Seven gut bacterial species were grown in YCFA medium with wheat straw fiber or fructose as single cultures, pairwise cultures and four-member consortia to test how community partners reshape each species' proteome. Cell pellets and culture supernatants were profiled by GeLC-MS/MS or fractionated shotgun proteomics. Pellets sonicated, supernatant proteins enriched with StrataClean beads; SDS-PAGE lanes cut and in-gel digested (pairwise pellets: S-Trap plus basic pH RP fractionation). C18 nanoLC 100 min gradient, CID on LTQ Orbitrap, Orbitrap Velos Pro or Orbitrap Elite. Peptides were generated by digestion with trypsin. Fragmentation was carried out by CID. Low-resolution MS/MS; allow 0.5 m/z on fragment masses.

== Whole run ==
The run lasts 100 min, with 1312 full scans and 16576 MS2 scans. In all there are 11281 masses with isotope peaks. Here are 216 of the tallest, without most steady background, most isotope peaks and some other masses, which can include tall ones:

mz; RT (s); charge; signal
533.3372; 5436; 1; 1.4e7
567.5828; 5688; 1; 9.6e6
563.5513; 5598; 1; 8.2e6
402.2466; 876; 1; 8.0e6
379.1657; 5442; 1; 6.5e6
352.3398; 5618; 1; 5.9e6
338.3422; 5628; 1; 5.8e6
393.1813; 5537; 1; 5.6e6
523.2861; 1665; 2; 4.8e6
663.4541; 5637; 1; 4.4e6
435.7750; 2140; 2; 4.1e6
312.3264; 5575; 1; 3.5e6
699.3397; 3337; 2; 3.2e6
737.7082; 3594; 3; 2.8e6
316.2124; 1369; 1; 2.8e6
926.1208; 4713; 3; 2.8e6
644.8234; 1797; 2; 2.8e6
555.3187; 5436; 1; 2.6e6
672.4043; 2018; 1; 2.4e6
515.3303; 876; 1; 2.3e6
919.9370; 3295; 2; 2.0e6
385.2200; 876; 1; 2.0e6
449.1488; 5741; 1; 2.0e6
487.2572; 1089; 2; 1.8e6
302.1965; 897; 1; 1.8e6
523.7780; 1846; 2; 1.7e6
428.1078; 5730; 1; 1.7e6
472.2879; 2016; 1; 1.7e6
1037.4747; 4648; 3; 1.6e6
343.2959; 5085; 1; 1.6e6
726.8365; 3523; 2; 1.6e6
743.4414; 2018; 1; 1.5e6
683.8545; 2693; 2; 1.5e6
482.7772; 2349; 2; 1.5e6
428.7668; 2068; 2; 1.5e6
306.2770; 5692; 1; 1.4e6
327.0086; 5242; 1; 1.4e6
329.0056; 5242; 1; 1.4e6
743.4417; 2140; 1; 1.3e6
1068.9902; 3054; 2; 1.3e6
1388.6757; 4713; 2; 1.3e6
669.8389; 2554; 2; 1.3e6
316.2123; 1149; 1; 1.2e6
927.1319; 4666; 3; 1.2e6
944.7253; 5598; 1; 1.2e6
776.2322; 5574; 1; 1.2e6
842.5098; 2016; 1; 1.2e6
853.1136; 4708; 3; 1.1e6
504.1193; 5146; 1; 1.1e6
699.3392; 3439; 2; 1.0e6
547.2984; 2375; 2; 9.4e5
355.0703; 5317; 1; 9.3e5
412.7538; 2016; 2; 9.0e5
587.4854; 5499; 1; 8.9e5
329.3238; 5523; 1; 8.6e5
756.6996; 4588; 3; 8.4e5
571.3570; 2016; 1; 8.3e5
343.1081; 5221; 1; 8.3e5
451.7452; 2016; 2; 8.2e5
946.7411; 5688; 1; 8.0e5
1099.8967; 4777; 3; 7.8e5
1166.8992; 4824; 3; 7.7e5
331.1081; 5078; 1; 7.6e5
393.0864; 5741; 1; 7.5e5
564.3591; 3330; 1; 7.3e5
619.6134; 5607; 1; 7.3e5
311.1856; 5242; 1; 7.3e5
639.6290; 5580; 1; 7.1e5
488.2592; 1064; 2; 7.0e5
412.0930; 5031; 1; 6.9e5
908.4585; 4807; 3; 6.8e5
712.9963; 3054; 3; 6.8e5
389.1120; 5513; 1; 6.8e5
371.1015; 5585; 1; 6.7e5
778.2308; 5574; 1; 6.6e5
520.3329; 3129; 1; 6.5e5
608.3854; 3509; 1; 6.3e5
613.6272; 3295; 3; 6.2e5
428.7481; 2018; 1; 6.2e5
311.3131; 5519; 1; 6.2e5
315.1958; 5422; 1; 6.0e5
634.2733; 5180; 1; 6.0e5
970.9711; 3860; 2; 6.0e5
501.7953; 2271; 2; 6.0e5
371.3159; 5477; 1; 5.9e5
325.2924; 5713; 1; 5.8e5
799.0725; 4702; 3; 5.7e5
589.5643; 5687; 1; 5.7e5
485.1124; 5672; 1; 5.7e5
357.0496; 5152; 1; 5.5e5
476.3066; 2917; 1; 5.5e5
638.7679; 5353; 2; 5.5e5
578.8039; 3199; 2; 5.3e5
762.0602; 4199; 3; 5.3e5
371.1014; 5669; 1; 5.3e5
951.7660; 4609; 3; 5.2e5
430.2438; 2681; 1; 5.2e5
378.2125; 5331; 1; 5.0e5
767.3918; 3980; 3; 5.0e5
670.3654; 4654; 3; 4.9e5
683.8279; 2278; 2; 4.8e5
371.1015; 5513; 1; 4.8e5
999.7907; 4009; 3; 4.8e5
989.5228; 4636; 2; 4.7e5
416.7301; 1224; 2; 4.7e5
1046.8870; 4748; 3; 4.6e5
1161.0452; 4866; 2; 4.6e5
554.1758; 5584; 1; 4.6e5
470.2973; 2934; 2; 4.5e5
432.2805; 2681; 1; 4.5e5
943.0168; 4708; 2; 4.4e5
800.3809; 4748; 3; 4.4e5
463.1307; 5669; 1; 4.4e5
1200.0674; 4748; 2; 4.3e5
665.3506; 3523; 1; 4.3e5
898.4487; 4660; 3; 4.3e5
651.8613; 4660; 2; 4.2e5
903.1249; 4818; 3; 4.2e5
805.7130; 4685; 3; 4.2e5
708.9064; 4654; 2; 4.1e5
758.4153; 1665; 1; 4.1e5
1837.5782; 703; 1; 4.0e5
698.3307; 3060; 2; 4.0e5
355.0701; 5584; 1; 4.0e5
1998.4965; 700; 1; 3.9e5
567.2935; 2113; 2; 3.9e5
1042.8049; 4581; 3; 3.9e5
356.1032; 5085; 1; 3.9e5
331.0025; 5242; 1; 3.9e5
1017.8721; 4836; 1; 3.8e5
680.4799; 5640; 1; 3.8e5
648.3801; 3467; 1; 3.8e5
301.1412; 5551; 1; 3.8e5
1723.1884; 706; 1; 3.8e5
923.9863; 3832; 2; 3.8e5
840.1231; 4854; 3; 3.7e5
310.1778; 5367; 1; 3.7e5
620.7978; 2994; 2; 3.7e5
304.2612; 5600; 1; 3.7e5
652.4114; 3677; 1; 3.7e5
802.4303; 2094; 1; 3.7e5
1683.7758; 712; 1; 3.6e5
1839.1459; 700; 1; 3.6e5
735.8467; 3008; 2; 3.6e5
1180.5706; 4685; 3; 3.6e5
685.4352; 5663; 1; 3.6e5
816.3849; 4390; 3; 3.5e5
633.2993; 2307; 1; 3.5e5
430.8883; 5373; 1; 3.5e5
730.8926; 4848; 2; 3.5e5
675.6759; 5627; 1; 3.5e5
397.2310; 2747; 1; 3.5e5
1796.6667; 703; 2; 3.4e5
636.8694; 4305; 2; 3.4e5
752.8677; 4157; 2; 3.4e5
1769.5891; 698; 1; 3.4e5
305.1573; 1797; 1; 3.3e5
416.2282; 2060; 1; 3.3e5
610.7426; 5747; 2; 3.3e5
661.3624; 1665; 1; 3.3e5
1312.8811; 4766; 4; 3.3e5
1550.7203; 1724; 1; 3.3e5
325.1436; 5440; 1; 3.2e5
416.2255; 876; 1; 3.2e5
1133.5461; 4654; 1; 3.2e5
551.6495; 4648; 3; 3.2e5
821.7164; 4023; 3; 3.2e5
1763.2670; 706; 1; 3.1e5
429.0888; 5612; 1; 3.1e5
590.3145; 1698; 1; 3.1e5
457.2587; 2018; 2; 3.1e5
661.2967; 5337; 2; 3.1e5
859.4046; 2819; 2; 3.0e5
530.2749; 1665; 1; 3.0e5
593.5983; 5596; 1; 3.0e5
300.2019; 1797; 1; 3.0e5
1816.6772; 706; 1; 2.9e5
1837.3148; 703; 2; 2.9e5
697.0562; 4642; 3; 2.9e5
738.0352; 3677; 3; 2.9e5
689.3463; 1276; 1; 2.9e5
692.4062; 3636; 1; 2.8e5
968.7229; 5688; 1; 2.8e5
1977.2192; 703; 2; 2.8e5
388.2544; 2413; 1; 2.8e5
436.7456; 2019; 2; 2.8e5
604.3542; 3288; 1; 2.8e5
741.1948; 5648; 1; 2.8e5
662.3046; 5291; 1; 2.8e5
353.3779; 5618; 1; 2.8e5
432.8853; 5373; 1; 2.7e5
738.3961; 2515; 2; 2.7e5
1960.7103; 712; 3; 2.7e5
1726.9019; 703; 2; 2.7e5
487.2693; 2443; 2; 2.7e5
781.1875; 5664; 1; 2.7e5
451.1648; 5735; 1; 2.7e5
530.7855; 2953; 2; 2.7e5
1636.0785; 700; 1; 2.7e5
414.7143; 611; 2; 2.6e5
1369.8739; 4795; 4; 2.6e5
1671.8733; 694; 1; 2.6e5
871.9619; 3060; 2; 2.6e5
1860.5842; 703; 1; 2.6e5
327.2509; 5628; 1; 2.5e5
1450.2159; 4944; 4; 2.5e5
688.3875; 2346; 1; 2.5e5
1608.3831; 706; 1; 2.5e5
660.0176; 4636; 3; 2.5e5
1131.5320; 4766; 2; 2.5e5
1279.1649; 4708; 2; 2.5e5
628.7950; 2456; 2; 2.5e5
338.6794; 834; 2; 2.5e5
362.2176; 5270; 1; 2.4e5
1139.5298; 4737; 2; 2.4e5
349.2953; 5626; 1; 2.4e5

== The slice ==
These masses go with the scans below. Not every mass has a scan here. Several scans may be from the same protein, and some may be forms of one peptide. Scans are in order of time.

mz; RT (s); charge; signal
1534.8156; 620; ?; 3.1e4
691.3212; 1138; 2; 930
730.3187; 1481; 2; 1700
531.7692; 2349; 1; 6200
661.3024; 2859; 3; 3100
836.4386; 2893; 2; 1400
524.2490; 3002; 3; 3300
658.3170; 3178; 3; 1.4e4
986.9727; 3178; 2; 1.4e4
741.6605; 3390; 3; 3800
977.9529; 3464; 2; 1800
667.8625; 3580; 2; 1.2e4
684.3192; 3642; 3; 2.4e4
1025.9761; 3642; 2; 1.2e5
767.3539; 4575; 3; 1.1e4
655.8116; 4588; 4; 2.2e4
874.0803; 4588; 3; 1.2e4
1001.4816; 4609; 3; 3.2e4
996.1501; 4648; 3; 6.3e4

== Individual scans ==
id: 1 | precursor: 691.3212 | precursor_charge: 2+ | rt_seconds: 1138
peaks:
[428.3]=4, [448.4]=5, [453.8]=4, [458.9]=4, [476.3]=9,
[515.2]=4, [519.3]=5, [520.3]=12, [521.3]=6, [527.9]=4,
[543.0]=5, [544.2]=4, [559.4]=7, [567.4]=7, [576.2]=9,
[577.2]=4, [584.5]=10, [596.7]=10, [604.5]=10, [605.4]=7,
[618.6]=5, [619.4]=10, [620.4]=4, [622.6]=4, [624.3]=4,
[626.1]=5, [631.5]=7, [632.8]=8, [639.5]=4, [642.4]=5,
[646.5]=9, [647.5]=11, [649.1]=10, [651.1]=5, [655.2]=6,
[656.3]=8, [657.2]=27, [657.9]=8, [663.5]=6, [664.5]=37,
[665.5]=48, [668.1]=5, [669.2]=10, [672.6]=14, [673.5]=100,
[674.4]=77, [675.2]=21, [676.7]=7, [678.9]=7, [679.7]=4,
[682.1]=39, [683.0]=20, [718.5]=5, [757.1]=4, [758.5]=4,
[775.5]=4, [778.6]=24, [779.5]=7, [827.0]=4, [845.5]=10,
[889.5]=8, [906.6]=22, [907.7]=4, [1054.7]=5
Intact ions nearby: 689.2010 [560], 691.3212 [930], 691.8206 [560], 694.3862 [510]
Best candidate: VDNFQNGSGNTTK (99%)
From: Dolichyl-phosphate-mannose-protein mannosyltransferase (SAMN02745229_02871, A0A1M6A3T1, Butyrivibrio fibrisolvens)
Assigned peaks: precursor-H2O(2+) 682.1 | y7 664.5 | y8 778.6 | y9 906.6 | y5 520.3 | y7-NH3 647.5 | b5 604.5 | y11(2+) 584.5 | b8-NH3 845.5 | b4 476.3 | y7-H2O 646.5 | y9-NH3 889.5 | y8 isotope 779.5 | y5 isotope 521.3 | a4 448.4 | b6 718.5 | b7-NH3 758.5 | y9 isotope 907.7 | b7 775.5

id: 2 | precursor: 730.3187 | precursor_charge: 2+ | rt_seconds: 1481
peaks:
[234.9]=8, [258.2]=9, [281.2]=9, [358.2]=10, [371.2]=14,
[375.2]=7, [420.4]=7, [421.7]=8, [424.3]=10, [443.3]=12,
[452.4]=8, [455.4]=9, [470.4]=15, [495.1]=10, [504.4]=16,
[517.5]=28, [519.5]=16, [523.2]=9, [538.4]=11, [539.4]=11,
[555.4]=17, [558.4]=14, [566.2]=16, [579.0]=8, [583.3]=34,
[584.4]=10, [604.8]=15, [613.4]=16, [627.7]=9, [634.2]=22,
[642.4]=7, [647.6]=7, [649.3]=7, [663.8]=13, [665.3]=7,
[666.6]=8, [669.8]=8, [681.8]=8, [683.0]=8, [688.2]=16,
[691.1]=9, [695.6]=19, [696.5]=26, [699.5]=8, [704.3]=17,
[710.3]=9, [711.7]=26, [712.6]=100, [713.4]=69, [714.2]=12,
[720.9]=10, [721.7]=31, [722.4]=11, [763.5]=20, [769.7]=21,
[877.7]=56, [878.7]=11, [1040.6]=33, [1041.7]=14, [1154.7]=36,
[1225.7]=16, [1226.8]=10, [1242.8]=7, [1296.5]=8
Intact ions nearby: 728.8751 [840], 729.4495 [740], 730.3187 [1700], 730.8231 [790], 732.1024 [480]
Best candidate: YAANYNEDETAAK (99%)
From: DUF5703 domain-containing protein (SAMN02745229_00849, A0A1M5V3B9, Butyrivibrio fibrisolvens)
Assigned peaks: y8 877.7 | y10 1154.7 | b5 583.3 | y9 1040.6 | precursor-H2O(2+) 721.7 | y7 763.5 | a5 555.4 | y11(2+) 613.4 | y5 519.5 | y11 1225.7 | y9 isotope 1041.7 | y8 isotope 878.7 | b5 isotope 584.4 | y11 isotope 1226.8 | y12(2+) 649.3 | b4 420.4 | b11 1242.8

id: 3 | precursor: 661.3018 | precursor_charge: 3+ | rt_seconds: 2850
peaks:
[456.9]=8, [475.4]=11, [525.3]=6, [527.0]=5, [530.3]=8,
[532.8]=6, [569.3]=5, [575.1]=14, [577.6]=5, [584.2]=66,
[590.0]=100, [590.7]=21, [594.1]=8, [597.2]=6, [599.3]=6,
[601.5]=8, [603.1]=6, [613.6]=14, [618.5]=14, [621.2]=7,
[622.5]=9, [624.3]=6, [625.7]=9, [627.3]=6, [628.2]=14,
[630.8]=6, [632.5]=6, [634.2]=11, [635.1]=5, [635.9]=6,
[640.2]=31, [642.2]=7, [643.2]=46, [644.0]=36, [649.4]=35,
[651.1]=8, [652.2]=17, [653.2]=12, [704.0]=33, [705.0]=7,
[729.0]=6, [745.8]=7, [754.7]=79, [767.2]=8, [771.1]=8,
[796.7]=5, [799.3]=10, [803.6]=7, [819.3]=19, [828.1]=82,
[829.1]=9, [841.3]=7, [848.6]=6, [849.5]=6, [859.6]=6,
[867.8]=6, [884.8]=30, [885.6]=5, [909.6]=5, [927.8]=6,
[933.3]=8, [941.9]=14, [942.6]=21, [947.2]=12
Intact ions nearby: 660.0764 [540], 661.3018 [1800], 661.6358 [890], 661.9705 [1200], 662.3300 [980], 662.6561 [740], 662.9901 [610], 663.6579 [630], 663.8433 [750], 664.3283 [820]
Best candidate: VDIM(ox)TGNSPFTEENHFK (60%)
From: Dolichyl-phosphate-mannose-protein mannosyltransferase (SAMN02745229_02871, A0A1M6A3T1, Butyrivibrio fibrisolvens), if the peptide is right
Assigned peaks: y14(2+) 828.1 | y13(2+) 754.7 | y12(2+) 704.0 | y15(2+) 884.8 | b11(2+) 590.7 | y9(2+) 575.1 | y16(2+) 941.9 | y10(2+) 618.5 | b4 475.4

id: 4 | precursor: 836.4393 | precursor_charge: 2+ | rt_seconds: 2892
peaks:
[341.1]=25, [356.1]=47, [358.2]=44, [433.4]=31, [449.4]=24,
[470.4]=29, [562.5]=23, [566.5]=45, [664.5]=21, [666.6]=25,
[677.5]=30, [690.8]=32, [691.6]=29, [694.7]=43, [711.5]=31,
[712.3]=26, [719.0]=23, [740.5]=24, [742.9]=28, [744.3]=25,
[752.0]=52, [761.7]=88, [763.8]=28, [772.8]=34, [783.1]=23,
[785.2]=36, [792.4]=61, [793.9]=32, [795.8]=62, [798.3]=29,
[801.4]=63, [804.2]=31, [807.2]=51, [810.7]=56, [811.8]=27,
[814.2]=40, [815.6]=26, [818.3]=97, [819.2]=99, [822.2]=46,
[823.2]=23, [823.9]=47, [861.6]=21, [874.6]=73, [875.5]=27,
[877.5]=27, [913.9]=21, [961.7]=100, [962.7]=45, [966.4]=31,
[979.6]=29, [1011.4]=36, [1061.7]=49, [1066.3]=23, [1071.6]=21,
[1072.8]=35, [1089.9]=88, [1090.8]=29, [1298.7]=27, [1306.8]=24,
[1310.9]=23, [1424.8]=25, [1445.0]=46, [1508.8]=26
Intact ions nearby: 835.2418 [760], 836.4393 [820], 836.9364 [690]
Best candidate: NIGANLQSLQAEANTK (99%)
From: Flotillin-like protein FloA (floA, A0A1M6A0M2, Butyrivibrio fibrisolvens)
Assigned peaks: y9 961.7 | y10 1089.9 | y7 761.7 | y8 874.6 | y14 1445.0 | y9 isotope 962.7 | b6-NH3 566.5 | y13(2+) or b7-NH3 694.7 | y4 433.4 | b7 711.5 | b5 470.4 | y10 isotope 1090.8 | y8 isotope 875.5 | b15-NH3 1508.8 | b14 1424.8 | y5 562.5 | b13 1310.9

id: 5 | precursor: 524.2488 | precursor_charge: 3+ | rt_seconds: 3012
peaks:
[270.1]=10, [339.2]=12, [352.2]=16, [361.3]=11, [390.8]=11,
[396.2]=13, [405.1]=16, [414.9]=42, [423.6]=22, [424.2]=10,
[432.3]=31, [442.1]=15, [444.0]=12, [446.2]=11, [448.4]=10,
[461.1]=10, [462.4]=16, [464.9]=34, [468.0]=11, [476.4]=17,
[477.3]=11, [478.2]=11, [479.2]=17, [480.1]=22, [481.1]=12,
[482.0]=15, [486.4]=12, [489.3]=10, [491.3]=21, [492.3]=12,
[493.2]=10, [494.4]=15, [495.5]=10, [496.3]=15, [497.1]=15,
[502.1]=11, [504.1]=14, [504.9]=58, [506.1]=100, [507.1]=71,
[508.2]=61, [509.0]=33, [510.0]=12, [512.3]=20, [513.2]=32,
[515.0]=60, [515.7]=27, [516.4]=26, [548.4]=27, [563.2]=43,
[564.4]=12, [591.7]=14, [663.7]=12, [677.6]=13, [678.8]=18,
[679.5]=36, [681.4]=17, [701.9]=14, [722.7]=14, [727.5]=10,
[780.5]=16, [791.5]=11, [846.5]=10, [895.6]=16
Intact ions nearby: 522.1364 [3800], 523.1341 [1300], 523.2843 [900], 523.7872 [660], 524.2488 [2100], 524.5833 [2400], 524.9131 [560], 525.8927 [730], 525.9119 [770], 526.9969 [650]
Best candidate: DHVSEIVDISDADR (99%)
From: Diadenosine tetraphosphate (Ap4A) hydrolase (SAMN02745229_03994, A0A1M6FZ91, Butyrivibrio fibrisolvens)
Assigned peaks: b9(2+) 504.9 | y5 563.2 | b10(2+) 548.4 | b6 681.4 | y4 476.4 | b8 895.6 | b7 780.5 | b3 352.2 | y7(2+) 396.2 | y5 isotope 564.4 | b7(2+) 390.8 | y3 361.3 | y7 791.5 | b8(2+) 448.4

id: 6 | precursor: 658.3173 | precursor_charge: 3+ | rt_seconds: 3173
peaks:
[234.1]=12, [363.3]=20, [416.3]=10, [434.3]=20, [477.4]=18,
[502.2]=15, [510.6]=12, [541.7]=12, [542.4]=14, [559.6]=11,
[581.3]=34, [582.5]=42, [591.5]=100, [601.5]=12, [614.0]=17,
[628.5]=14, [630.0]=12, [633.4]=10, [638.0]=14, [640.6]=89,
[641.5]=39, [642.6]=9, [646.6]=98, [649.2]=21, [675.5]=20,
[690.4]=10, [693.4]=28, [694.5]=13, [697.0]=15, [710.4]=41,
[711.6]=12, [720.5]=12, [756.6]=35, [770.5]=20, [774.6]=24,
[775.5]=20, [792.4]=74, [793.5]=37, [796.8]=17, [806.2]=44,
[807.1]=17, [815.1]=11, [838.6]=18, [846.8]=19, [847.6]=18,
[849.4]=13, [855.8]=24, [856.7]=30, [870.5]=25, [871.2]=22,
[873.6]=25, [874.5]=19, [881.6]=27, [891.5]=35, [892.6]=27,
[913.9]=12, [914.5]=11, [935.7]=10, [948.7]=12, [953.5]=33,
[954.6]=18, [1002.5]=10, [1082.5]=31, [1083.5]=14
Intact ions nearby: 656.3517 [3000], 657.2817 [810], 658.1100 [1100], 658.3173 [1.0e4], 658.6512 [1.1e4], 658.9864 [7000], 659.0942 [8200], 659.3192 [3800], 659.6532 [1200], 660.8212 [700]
Best candidate: VYTTEVVVEDQEFAESK (99%)
From: Single-stranded DNA-binding protein (SAMN02745229_01417, A0A1M5XZM2, Butyrivibrio fibrisolvens)
Assigned peaks: y10(2+) 591.5 | y11(2+) 640.6 | b7 792.4 | b14(2+) 806.2 | y6 710.4 | b7 isotope 793.5 | b8 891.5 | y5 581.3 | y8 953.5 | y9 1082.5 | b6 693.4 | b15(2+) 870.5 | y4 434.3 | b13(2+) 770.5 | y3 363.3 | y8(2+) 477.4 | y8 isotope 954.6 | y7 838.6 | b12(2+) 697.0 | y9 isotope 1083.5 | b6 isotope 694.5 | b16(2+) 913.9 | y9(2+) 541.7 | y6 isotope 711.6 | y2 234.1 | y12(2+) 690.4 | y4-H2O 416.3

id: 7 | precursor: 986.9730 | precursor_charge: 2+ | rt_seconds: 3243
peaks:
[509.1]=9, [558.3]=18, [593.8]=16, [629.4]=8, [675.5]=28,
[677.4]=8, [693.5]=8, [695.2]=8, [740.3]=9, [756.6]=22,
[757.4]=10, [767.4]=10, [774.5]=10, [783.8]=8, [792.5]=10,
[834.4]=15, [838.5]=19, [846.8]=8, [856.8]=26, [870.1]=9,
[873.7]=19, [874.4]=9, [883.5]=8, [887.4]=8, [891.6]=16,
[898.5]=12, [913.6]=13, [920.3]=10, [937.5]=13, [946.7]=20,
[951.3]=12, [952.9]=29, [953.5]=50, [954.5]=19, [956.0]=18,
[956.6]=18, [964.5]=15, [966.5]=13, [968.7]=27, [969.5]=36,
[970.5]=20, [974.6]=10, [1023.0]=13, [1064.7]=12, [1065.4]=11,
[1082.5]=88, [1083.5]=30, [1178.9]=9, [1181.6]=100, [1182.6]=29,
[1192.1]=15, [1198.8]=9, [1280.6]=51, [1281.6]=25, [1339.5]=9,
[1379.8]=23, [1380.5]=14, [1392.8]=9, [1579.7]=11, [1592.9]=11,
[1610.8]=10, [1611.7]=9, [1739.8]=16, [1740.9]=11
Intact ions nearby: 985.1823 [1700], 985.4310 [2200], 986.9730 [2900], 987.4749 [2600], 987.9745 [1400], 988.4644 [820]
Same neutral mass as scan 6, in a different charge state. Recurring here: scan 6's b6, b7, b8, y7, y8 and y9.
Best candidate: VYTTEVVVEDQEFAESK (99%)
From: Single-stranded DNA-binding protein (SAMN02745229_01417, A0A1M5XZM2, Butyrivibrio fibrisolvens)
Assigned peaks: y10 1181.6 | y9 1082.5 | y11 1280.6 | y8 953.5 | y9 isotope 1083.5 | y10 isotope 1182.6 | b6-H2O 675.5 | y11 isotope 1281.6 | y12 1379.8 | y8 isotope 954.5 | y7 838.5 | b15 1739.8 | b8 891.6 | y16(2+) 937.5 | b14-H2O or y14-NH3 1592.9 | b15 isotope 1740.9 | y9-NH3 1065.4 | b14 1610.8 | b7 792.5 | b7-H2O 774.5 | b12 1392.8 | b14 isotope 1611.7 | b6 693.5

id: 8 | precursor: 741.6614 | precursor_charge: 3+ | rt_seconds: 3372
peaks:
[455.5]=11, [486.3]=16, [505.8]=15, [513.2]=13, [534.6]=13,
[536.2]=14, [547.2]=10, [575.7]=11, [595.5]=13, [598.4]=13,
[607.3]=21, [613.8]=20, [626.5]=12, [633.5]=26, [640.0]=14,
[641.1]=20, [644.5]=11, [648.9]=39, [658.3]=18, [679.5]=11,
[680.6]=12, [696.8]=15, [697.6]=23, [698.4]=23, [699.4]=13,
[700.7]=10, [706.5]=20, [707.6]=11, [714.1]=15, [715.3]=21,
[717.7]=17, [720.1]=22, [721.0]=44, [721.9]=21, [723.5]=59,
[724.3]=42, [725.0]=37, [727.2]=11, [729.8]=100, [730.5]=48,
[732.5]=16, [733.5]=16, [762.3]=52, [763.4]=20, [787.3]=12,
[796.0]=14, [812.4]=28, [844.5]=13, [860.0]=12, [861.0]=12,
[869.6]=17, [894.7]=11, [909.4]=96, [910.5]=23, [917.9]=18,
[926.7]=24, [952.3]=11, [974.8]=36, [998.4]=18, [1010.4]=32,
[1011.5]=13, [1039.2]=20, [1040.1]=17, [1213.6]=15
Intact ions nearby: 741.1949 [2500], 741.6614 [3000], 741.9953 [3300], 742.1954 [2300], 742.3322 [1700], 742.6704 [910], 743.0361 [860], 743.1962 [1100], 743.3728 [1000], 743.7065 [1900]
Best candidate: YKDEFEWNTTFEM(ox)NPQK (99%)
From: Diadenosine tetraphosphate (Ap4A) hydrolase (SAMN02745229_03994, A0A1M6FZ91, Butyrivibrio fibrisolvens)
Assigned peaks: y7 909.4 | y6 762.3 | b10-H2O(2+) 648.9 | b15(2+) 974.8 | y8 1010.4 | b6 812.4 | b14(2+) 926.7 | y7 isotope 910.5 | b9(2+) 607.3 | y6 isotope 763.4 | y11(2+) 706.5 | b16(2+) 1039.2 | b7 998.4 | b13(2+) 869.6 | y4 486.3 | b9 1213.6 | y8(2+) 505.8 | b4 536.2 | b12(2+) 796.0 | y8 isotope 1011.5 | y13(2+) 844.5

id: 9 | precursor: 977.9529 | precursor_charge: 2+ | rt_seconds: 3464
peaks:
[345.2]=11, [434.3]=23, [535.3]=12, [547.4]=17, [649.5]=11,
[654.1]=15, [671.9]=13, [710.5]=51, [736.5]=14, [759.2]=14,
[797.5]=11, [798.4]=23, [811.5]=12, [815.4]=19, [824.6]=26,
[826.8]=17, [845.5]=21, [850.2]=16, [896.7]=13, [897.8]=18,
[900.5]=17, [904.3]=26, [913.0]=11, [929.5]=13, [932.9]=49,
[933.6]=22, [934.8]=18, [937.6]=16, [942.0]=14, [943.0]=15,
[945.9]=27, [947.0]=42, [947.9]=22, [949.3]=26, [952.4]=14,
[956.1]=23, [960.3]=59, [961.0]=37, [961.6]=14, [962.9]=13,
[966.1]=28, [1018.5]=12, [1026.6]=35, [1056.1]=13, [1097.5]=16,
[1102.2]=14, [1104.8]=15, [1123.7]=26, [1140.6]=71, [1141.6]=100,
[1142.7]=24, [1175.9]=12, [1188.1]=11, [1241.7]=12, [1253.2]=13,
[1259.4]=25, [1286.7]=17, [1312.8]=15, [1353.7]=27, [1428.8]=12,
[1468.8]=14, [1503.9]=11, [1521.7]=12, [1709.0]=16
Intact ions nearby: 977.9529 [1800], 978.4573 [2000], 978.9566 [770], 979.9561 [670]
Best candidate: LEEDDNVNTTNYLWTK (99%)
From: Dolichyl-phosphate-mannose-protein mannosyltransferase (SAMN02745229_02871, A0A1M6A3T1, Butyrivibrio fibrisolvens)
Assigned peaks: y9 1140.6 | y5 710.5 | y8 1026.6 | y11 1353.7 | y6 824.6 | y3 434.3 | b7-NH3 798.4 | b7 815.4 | y4 547.4 | y12 1468.8 | b8 929.5 | b13 1521.7

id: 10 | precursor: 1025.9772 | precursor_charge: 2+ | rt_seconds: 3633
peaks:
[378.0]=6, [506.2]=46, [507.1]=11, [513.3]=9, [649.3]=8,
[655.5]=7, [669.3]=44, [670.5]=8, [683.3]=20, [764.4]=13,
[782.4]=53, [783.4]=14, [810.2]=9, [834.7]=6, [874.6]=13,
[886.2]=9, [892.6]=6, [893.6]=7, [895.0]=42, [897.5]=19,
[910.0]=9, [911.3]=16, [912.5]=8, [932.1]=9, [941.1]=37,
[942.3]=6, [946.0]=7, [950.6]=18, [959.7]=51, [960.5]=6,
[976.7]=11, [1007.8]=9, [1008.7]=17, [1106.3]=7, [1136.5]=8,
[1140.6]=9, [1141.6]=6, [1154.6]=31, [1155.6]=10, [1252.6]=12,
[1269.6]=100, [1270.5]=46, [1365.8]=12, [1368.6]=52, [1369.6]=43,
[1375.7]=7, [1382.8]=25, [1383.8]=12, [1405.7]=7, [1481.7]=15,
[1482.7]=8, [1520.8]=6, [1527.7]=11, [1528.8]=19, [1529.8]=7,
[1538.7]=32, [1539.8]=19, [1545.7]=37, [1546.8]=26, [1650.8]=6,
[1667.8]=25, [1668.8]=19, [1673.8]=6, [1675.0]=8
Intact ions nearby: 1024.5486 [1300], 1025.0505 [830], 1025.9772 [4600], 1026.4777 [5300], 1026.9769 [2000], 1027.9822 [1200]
Best candidate: VAGGVEGLVDNEELYKDED (99%)
From: Peptide deformylase (def, A0A1M6EXK0, Butyrivibrio fibrisolvens)
Assigned peaks: y10 or b13 1269.6 | y6 or b9 782.4 | y11 1368.6 | b18(2+) 959.7 | y4 506.2 | y5 669.3 | y11 isotope 1369.6 | b17(2+) 895.0 | b15 1545.7 | y17(2+) 941.1 | y13 1538.7 | y9 1154.6 | b15 isotope 1546.8 | b14 1382.8 | y14 1667.8 | b8 683.3 | y13 isotope 1539.8 | y14 isotope 1668.8 | b15-NH3 1528.8 | b10 897.5 | y7 911.3 | y12 1481.7 | b9-H2O or y6-H2O 764.4 | b14 isotope 1383.8 | b13-NH3 1252.6 | y18(2+) 976.7 | b15-H2O 1527.7 | y4 isotope 507.1 | y9 isotope 1155.6 | b6 513.3 | b12 1140.6 | y17-H2O(2+) 932.1 | y9-H2O 1136.5 | y12 isotope 1482.7 | a8 655.5 | b15-NH3 isotope 1529.8 | y7-H2O 893.6 | y3 378.0 | b12 isotope 1141.6 | y14(2+) 834.7 | b16 1673.8 | y14-NH3 1650.8 | y13-H2O 1520.8

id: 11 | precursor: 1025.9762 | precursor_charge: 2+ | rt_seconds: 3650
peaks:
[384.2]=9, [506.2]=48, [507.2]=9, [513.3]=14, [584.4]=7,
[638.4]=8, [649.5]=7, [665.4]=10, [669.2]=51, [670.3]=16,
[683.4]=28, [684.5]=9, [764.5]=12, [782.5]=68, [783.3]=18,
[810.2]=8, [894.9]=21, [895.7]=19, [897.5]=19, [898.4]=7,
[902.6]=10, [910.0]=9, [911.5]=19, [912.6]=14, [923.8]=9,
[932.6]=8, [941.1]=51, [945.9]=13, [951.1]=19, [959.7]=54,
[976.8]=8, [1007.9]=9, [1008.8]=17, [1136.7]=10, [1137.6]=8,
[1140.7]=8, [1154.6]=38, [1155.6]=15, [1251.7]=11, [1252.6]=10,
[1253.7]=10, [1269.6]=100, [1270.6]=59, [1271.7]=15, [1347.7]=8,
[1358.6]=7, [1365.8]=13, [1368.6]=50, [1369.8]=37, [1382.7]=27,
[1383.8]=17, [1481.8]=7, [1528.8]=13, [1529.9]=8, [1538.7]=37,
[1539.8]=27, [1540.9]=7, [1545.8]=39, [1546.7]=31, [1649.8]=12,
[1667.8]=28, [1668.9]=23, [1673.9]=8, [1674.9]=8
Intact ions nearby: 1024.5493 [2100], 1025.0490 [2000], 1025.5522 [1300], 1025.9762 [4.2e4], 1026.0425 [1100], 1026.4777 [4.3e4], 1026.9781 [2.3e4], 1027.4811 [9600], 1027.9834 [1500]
The same precursor as scan 10 and at about the same time. Recurring here: scan 10's y7, y9, y11, y12, y13, y14, y17(2+) and y18(2+).
Best candidate: VAGGVEGLVDNEELYKDED (99%)
From: Peptide deformylase (def, A0A1M6EXK0, Butyrivibrio fibrisolvens)
Assigned peaks: y10 1269.6 | b9 or y6 782.5 | y10 isotope 1270.6 | b18(2+) 959.7 | y17(2+) 941.1 | y5 669.2 | y11 1368.6 | y4 506.2 | b15 1545.8 | y9 1154.6 | y13 1538.7 | y11 isotope 1369.8 | b15 isotope 1546.7 | b8 683.4 | y14 1667.8 | y13 isotope 1539.8 | b14 1382.7 | y14 isotope 1668.9 | b10 897.5 | y7 911.5 | b14 isotope 1383.8 | y5 isotope 670.3 | y9 isotope 1155.6 | b6 513.3 | b14-NH3 1365.8 | b15-NH3 1528.8 | b9-H2O 764.5 | y14-H2O 1649.8 | b13-H2O 1251.7 | b8-H2O 665.4 | y4 isotope 507.2 | b8 isotope 684.5 | b5 384.2 | y18(2+) 976.8 | b16 1673.9 | b15-NH3 isotope 1529.9 | b16 isotope 1674.9 | b12 1140.7 | b10 isotope 898.4 | y12 1481.8

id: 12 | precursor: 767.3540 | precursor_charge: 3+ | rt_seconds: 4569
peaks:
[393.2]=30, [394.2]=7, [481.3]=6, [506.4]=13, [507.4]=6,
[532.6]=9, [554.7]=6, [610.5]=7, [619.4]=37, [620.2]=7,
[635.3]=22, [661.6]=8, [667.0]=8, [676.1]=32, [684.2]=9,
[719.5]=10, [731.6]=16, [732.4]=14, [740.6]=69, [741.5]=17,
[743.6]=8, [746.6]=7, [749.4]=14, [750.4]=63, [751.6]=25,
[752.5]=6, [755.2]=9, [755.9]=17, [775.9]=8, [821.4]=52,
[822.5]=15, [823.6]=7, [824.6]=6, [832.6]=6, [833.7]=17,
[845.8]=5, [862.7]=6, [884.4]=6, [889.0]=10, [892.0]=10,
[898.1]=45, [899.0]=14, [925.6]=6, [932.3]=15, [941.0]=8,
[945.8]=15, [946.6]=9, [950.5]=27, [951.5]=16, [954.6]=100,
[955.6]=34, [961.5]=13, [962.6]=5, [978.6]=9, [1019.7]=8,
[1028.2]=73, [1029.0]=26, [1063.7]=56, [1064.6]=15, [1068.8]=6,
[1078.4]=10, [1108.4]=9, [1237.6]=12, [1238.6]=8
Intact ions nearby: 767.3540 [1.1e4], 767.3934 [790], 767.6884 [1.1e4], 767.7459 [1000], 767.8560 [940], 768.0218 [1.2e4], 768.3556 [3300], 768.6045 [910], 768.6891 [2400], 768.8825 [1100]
Best candidate: ALDRDM(ox)NEFELEADELFAR (99%)
From: Peptide deformylase (def, A0A1M6EXK0, Butyrivibrio fibrisolvens)
Assigned peaks: b16(2+) 954.6 | b17(2+) 1028.2 | b12(2+) 740.6 | y6 750.4 | b18(2+) or y9 1063.7 | y7 821.4 | b15(2+) 898.1 | b10(2+) 619.4 | b11(2+) 676.1 | y3 393.2 | y8 950.5 | y6 isotope 751.6 | y5 635.3 | b14(2+) 833.7 | y8 isotope 951.5 | b12-H2O(2+) 731.6 | y7 isotope 822.5 | y4 506.4 | b8 961.5 | b10 1237.6 | b15-H2O(2+) 889.0 | b9 1108.4 | y9(2+) 532.6 | b11-H2O(2+) 667.0 | b10 isotope 1238.6 | b13(2+) 775.9 | y3 isotope 394.2 | b10-H2O(2+) 610.5 | b8(2+) 481.3 | b8 isotope 962.6

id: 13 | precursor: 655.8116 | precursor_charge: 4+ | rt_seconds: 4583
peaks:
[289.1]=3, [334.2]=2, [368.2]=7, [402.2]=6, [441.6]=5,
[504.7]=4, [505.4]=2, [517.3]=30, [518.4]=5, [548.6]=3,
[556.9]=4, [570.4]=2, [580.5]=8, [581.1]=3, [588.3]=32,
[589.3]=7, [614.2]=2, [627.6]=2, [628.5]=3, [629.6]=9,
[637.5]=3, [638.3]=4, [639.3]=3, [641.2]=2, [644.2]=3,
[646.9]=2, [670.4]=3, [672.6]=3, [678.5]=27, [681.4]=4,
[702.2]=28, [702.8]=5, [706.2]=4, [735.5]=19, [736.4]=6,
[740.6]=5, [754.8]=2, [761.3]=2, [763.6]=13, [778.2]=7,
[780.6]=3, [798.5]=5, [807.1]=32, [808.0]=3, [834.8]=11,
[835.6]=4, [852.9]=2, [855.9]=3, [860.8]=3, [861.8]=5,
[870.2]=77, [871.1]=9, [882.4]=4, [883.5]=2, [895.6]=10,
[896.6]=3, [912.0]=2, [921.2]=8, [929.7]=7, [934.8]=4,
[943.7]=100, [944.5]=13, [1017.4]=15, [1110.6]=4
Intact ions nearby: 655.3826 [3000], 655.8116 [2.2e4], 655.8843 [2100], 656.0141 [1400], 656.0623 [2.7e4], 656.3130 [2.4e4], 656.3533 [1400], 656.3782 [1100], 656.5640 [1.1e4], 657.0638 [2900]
Against scan 5, the neutral mass is about 1049.49 Da heavier. The peaks in common include scan 5's b6, b7 and b8. Shifted by that mass, divided by the ion's charge: that scan's y7(2+) to 921.2 (y16(2+) here).
Best candidate: DHVSEIVDISDADRDAFFADINR (99%)
From: Diadenosine tetraphosphate (Ap4A) hydrolase (SAMN02745229_03994, A0A1M6FZ91, Butyrivibrio fibrisolvens)
Assigned peaks: b17(2+) 943.7 | b16(2+) 870.2 | y5 588.3 | y14(2+) 807.1 | y4 517.3 | b19(3+) 702.2 | b18(3+) 678.5 | y6 735.5 | b18(2+) 1017.4 | y13(2+) 763.6 | b15(2+) 834.8 | b8 895.6 | b17(3+) 629.6 | b16(3+) 580.5 | y16(2+) 921.2 | y5 isotope 589.3 | y6 isotope 736.4 | y3 402.2 | y4 isotope 518.4 | b6 681.4 | y7 882.4 | b7 780.6 | y2 289.1 | y11(2+) 670.4 | b8 isotope 896.6 | b3-H2O 334.2 | y7 isotope 883.5 | y5-H2O 570.4

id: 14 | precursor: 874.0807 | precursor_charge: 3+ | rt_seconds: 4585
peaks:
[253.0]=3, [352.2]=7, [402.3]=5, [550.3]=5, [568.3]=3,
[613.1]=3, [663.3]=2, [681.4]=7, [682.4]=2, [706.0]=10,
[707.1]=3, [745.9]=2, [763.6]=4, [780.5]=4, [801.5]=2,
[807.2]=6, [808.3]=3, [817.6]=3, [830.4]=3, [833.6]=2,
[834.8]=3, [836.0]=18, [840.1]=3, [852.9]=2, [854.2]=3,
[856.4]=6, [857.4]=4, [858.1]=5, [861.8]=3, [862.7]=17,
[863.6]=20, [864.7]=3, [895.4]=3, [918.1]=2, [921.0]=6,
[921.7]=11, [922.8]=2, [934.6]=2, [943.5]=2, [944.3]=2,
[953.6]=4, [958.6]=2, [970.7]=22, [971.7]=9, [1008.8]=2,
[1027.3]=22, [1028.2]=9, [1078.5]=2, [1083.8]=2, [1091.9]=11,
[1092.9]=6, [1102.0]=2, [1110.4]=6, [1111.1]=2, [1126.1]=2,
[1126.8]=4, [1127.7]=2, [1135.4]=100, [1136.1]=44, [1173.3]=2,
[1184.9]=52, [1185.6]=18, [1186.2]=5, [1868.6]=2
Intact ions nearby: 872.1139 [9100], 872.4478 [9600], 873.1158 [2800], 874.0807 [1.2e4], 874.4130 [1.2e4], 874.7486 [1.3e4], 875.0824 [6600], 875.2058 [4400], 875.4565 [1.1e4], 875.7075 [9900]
Same neutral mass as scan 13, in a different charge state and at about the same time. Recurring here: scan 13's b6, b7, b8, y3, y13(2+), y14(2+) and y16(2+).
Best candidate: DHVSEIVDISDADRDAFFADINR (99%)
From: Diadenosine tetraphosphate (Ap4A) hydrolase (SAMN02745229_03994, A0A1M6FZ91, Butyrivibrio fibrisolvens)
Assigned peaks: y20(2+) 1135.4 | y21(2+) 1184.9 | y17(2+) 970.7 | y18(2+) 1027.3 | y15(2+) 863.6 | y22(3+) 836.0 | y19(2+) 1091.9 | y12(2+) 706.0 | b3 352.2 | b6 681.4 | y16(2+) 921.0 | y14(2+) 807.2 | y3 402.3 | b5-H2O 550.3 | y8 953.6 | y13(2+) 763.6 | b7 780.5 | b5 568.3 | y10(2+) 613.1 | b2 253.0 | b8 895.4 | y20-H2O(2+) 1126.1 | b6 isotope 682.4 | b17-H2O(2+) 934.6

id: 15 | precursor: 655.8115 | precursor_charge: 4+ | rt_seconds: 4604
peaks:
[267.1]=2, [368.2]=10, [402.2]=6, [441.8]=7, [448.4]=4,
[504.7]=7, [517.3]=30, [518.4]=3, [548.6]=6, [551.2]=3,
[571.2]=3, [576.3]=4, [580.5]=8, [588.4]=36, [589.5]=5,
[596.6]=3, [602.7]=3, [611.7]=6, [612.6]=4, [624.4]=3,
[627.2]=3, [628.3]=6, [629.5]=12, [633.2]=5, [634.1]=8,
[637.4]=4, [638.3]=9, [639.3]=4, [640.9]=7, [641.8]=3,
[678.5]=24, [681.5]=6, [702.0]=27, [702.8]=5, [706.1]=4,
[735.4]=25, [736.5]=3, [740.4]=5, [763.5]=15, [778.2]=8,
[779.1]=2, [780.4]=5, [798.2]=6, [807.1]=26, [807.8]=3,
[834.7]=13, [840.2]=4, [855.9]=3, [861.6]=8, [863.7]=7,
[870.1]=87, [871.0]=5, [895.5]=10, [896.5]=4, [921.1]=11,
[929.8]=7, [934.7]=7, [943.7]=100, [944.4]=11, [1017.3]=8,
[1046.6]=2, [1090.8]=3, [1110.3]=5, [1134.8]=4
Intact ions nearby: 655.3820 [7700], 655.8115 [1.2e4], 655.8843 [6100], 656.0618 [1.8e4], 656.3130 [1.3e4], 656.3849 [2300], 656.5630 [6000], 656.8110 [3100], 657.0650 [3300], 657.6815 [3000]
Same precursor as scan 13 and at about the same time. The peaks in common include that scan's b19(3+), y3, y4, y5, y6, y13(2+), y14(2+) and y16(2+).
Best candidate: DHVSEIVDISDADRDAFFADINR (99%)
From: Diadenosine tetraphosphate (Ap4A) hydrolase (SAMN02745229_03994, A0A1M6FZ91, Butyrivibrio fibrisolvens)
Assigned peaks: b17(2+) 943.7 | b16(2+) 870.1 | y5 588.4 | y4 517.3 | b19(3+) 702.0 | y14(2+) 807.1 | y6 735.4 | b18(3+) 678.5 | y13(2+) 763.5 | b15(2+) 834.7 | b17(3+) 629.5 | y16(2+) 921.1 | b8 895.5 | y6(2+) 368.2 | b18(2+) 1017.3 | b16(3+) 580.5 | b21(3+) 778.2 | y3 402.2 | b6 681.5 | y5 isotope 589.5 | b7 780.4 | b8 isotope 896.5 | y4 isotope 518.4 | y6 isotope 736.5

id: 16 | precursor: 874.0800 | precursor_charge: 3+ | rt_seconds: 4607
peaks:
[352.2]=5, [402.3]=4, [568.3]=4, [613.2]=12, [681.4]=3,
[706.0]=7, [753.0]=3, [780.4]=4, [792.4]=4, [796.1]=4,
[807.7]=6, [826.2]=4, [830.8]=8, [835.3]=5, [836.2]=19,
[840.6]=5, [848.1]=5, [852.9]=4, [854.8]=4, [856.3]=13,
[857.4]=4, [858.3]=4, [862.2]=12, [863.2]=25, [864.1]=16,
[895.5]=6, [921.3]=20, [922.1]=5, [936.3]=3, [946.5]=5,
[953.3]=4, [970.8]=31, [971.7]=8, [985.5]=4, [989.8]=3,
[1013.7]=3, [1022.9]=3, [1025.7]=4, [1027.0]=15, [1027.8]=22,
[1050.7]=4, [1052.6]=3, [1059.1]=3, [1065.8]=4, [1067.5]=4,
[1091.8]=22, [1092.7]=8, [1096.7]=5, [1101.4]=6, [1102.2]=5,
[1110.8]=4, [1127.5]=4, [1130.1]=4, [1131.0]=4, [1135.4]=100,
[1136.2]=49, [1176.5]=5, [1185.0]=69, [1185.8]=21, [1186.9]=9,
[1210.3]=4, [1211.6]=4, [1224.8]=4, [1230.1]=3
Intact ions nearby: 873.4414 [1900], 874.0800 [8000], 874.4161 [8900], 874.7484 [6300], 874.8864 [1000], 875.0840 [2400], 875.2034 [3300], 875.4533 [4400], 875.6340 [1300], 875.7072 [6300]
Same neutral mass as scan 13, in a different charge state and at about the same time. Recurring here: that scan's b6, b7, b8, y3 and y16(2+).
Best candidate: DHVSEIVDISDADRDAFFADINR (99%)
From: Diadenosine tetraphosphate (Ap4A) hydrolase (SAMN02745229_03994, A0A1M6FZ91, Butyrivibrio fibrisolvens)
Assigned peaks: y20(2+) 1135.4 | y21(2+) 1185.0 | y17(2+) 970.8 | y15(2+) 863.2 | y19(2+) 1091.8 | y16(2+) 921.3 | y22(3+) 836.2 | y18(2+) 1027.0 | y10(2+) 613.2 | y12(2+) 706.0 | b8 895.5 | b3 352.2 | y3 402.3 | b7 780.4 | y10 1224.8 | b5 568.3 | b6 681.4 | b19(2+) 1052.6

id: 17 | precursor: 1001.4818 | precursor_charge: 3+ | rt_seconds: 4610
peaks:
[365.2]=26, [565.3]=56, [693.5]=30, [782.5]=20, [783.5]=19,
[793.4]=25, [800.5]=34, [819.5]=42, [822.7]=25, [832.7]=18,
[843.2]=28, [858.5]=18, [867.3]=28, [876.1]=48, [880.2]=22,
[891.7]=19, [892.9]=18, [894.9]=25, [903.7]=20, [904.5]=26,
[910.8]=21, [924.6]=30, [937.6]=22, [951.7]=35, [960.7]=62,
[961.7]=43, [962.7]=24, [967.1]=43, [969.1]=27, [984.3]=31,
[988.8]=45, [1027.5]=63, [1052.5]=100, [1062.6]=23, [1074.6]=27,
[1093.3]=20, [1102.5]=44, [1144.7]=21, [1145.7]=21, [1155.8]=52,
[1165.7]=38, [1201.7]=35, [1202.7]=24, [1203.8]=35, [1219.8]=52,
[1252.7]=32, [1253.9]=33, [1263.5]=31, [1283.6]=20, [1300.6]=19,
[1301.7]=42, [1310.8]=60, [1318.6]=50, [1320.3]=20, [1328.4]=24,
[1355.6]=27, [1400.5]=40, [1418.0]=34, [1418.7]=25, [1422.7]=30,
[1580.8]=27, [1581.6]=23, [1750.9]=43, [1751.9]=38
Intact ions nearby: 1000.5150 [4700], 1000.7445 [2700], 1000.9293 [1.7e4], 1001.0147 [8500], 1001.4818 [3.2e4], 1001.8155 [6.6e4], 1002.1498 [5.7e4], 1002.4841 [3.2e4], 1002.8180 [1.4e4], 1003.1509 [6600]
Best candidate: SLEQNDINIQYVYGLSLDDEGASIAM(ox)K (99%)
From: Uncharacterized conserved protein, contains tandem ACT domains (SAMN02745229_02351, A0A1M5ZJL8, Butyrivibrio fibrisolvens)
Assigned peaks: y10 1052.5 | b9 1027.5 | b24-H2O(2+) 1310.8 | y5 565.3 | b20(2+) 1155.8 | b22(2+) 1219.8 | b11 1318.6 | b15(2+) 876.1 | y18(2+) 988.8 | y20(2+) 1102.5 | b15 1750.9 | b17-H2O(2+) 967.1 | b11-NH3 1301.7 | b14(2+) 819.5 | y11 1165.7 | b15 isotope 1751.9 | b7 800.5 | y12 1252.7 | b23(2+) 1263.5 | y14 1422.7 | y7 693.5 | y17(2+) 924.6 | y16(2+) 843.2 | b13 1580.8 | b25(2+) 1355.6 | y3 365.2 | y15(2+) 793.4 | y24-H2O(2+) 1328.4 | y9 937.6 | b11-H2O 1300.6

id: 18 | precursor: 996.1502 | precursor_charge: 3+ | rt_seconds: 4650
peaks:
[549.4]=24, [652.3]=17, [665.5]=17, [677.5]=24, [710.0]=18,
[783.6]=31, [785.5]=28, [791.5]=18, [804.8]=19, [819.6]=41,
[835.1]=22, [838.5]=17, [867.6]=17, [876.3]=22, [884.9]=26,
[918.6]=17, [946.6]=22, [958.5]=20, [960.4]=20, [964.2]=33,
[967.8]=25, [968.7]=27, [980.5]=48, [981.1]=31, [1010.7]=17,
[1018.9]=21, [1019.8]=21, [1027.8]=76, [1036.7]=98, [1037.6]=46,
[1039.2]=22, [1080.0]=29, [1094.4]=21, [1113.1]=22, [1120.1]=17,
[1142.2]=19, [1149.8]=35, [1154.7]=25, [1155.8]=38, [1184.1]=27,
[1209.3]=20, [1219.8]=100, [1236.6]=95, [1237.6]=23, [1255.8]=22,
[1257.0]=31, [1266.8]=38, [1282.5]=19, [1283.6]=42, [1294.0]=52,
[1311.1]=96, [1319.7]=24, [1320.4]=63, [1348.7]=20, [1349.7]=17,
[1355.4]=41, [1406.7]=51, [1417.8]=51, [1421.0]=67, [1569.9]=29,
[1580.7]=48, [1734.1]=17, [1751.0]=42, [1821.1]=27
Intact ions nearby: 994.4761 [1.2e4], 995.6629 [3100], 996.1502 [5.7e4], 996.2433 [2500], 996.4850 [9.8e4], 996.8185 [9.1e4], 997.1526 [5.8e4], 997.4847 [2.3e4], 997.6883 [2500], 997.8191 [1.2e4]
Against scan 17, the neutral mass is about 15.99 Da lighter. The peaks in common include that scan's b9, b13, b14(2+), b15, b15(2+), b22(2+) and b25(2+). Moved by the same mass: scan 17's y5 to 549.4, y7 to 677.5, y10 to 1036.7, y11 to 1149.8, y12 to 1236.6.
Best candidate: SLEQNDINIQYVYGLSLDDEGASIAMK (90%)
From: Uncharacterized conserved protein, contains tandem ACT domains (SAMN02745229_02351, A0A1M5ZJL8, Butyrivibrio fibrisolvens)
Assigned peaks: b22(2+) 1219.8 | y10 1036.7 | b24-H2O(2+) 1311.1 | y12 1236.6 | b9 1027.8 | b26(2+) 1421.0 | b12 1417.8 | y14 1406.7 | b13 1580.7 | y18(2+) 980.5 | y10 isotope 1037.6 | b15 1751.0 | b25(2+) 1355.4 | b14(2+) 819.6 | b20(2+) or b10 1155.8 | y11 1149.8 | y15 1569.9 | y15(2+) 785.5 | b21(2+) 1184.1 | y7 677.5 | y5 549.4 | b24(2+) 1319.7 | y12 isotope 1237.6 | y16(2+) 835.1 | b15(2+) 876.3 | y20(2+) 1094.4 | b9-NH3 1010.7

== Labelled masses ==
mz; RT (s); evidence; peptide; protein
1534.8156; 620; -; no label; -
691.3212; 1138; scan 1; VDNFQNGSGNTTK; Dolichyl-phosphate-mannose-protein mannosyltransferase (A0A1M6A3T1)
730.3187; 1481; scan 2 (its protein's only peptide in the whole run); YAANYNEDETAAK; DUF5703 domain-containing protein (A0A1M5V3B9) (rests on one peptide)
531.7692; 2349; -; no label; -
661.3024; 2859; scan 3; VDIM(ox)TGNSPFTEENHFK (uncertain); Dolichyl-phosphate-mannose-protein mannosyltransferase (A0A1M6A3T1), if the peptide is right
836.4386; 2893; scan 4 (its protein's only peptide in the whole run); NIGANLQSLQAEANTK; floA (rests on one peptide)
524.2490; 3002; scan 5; DHVSEIVDISDADR; Diadenosine tetraphosphate (Ap4A) hydrolase (A0A1M6FZ91)
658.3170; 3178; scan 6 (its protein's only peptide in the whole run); VYTTEVVVEDQEFAESK; Single-stranded DNA-binding protein (A0A1M5XZM2) (rests on one peptide)
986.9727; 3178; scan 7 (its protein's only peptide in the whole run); VYTTEVVVEDQEFAESK; Single-stranded DNA-binding protein (A0A1M5XZM2) (rests on one peptide)
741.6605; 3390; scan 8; YKDEFEWNTTFEM(ox)NPQK; Diadenosine tetraphosphate (Ap4A) hydrolase (A0A1M6FZ91)
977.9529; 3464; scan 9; LEEDDNVNTTNYLWTK; Dolichyl-phosphate-mannose-protein mannosyltransferase (A0A1M6A3T1)
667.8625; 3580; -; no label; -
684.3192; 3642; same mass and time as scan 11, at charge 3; VAGGVEGLVDNEELYKDED; def
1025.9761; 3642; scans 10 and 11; VAGGVEGLVDNEELYKDED; def
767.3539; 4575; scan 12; ALDRDM(ox)NEFELEADELFAR; def
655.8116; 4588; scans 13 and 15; DHVSEIVDISDADRDAFFADINR; Diadenosine tetraphosphate (Ap4A) hydrolase (A0A1M6FZ91)
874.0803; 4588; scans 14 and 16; DHVSEIVDISDADRDAFFADINR; Diadenosine tetraphosphate (Ap4A) hydrolase (A0A1M6FZ91)
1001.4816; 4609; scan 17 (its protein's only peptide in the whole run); SLEQNDINIQYVYGLSLDDEGASIAM(ox)K; Uncharacterized conserved protein, contains tandem ACT domains (A0A1M5ZJL8) (rests on one peptide)
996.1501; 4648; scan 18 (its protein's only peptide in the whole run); SLEQNDINIQYVYGLSLDDEGASIAMK; Uncharacterized conserved protein, contains tandem ACT domains (A0A1M5ZJL8) (rests on one peptide)

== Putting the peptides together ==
- Scans 1 and 9: 2 peptides of Dolichyl-phosphate-mannose-protein mannosyltransferase (SAMN02745229_02871, A0A1M6A3T1, Butyrivibrio fibrisolvens). These scans cover residues 357-369 and 542-557 of its 566 residues. Scan 3 may belong here too.
- Scans 5, 8, 13, 14, 15 and 16: 3 peptides of Diadenosine tetraphosphate (Ap4A) hydrolase (SAMN02745229_03994, A0A1M6FZ91, Butyrivibrio fibrisolvens). These scans cover residues 52-74 and 108-124 of its 143 residues.
- Scans 10, 11 and 12: 2 peptides of Peptide deformylase (def, A0A1M6EXK0, Butyrivibrio fibrisolvens). These scans cover residues 109-127 and 145-163 of its 163 residues.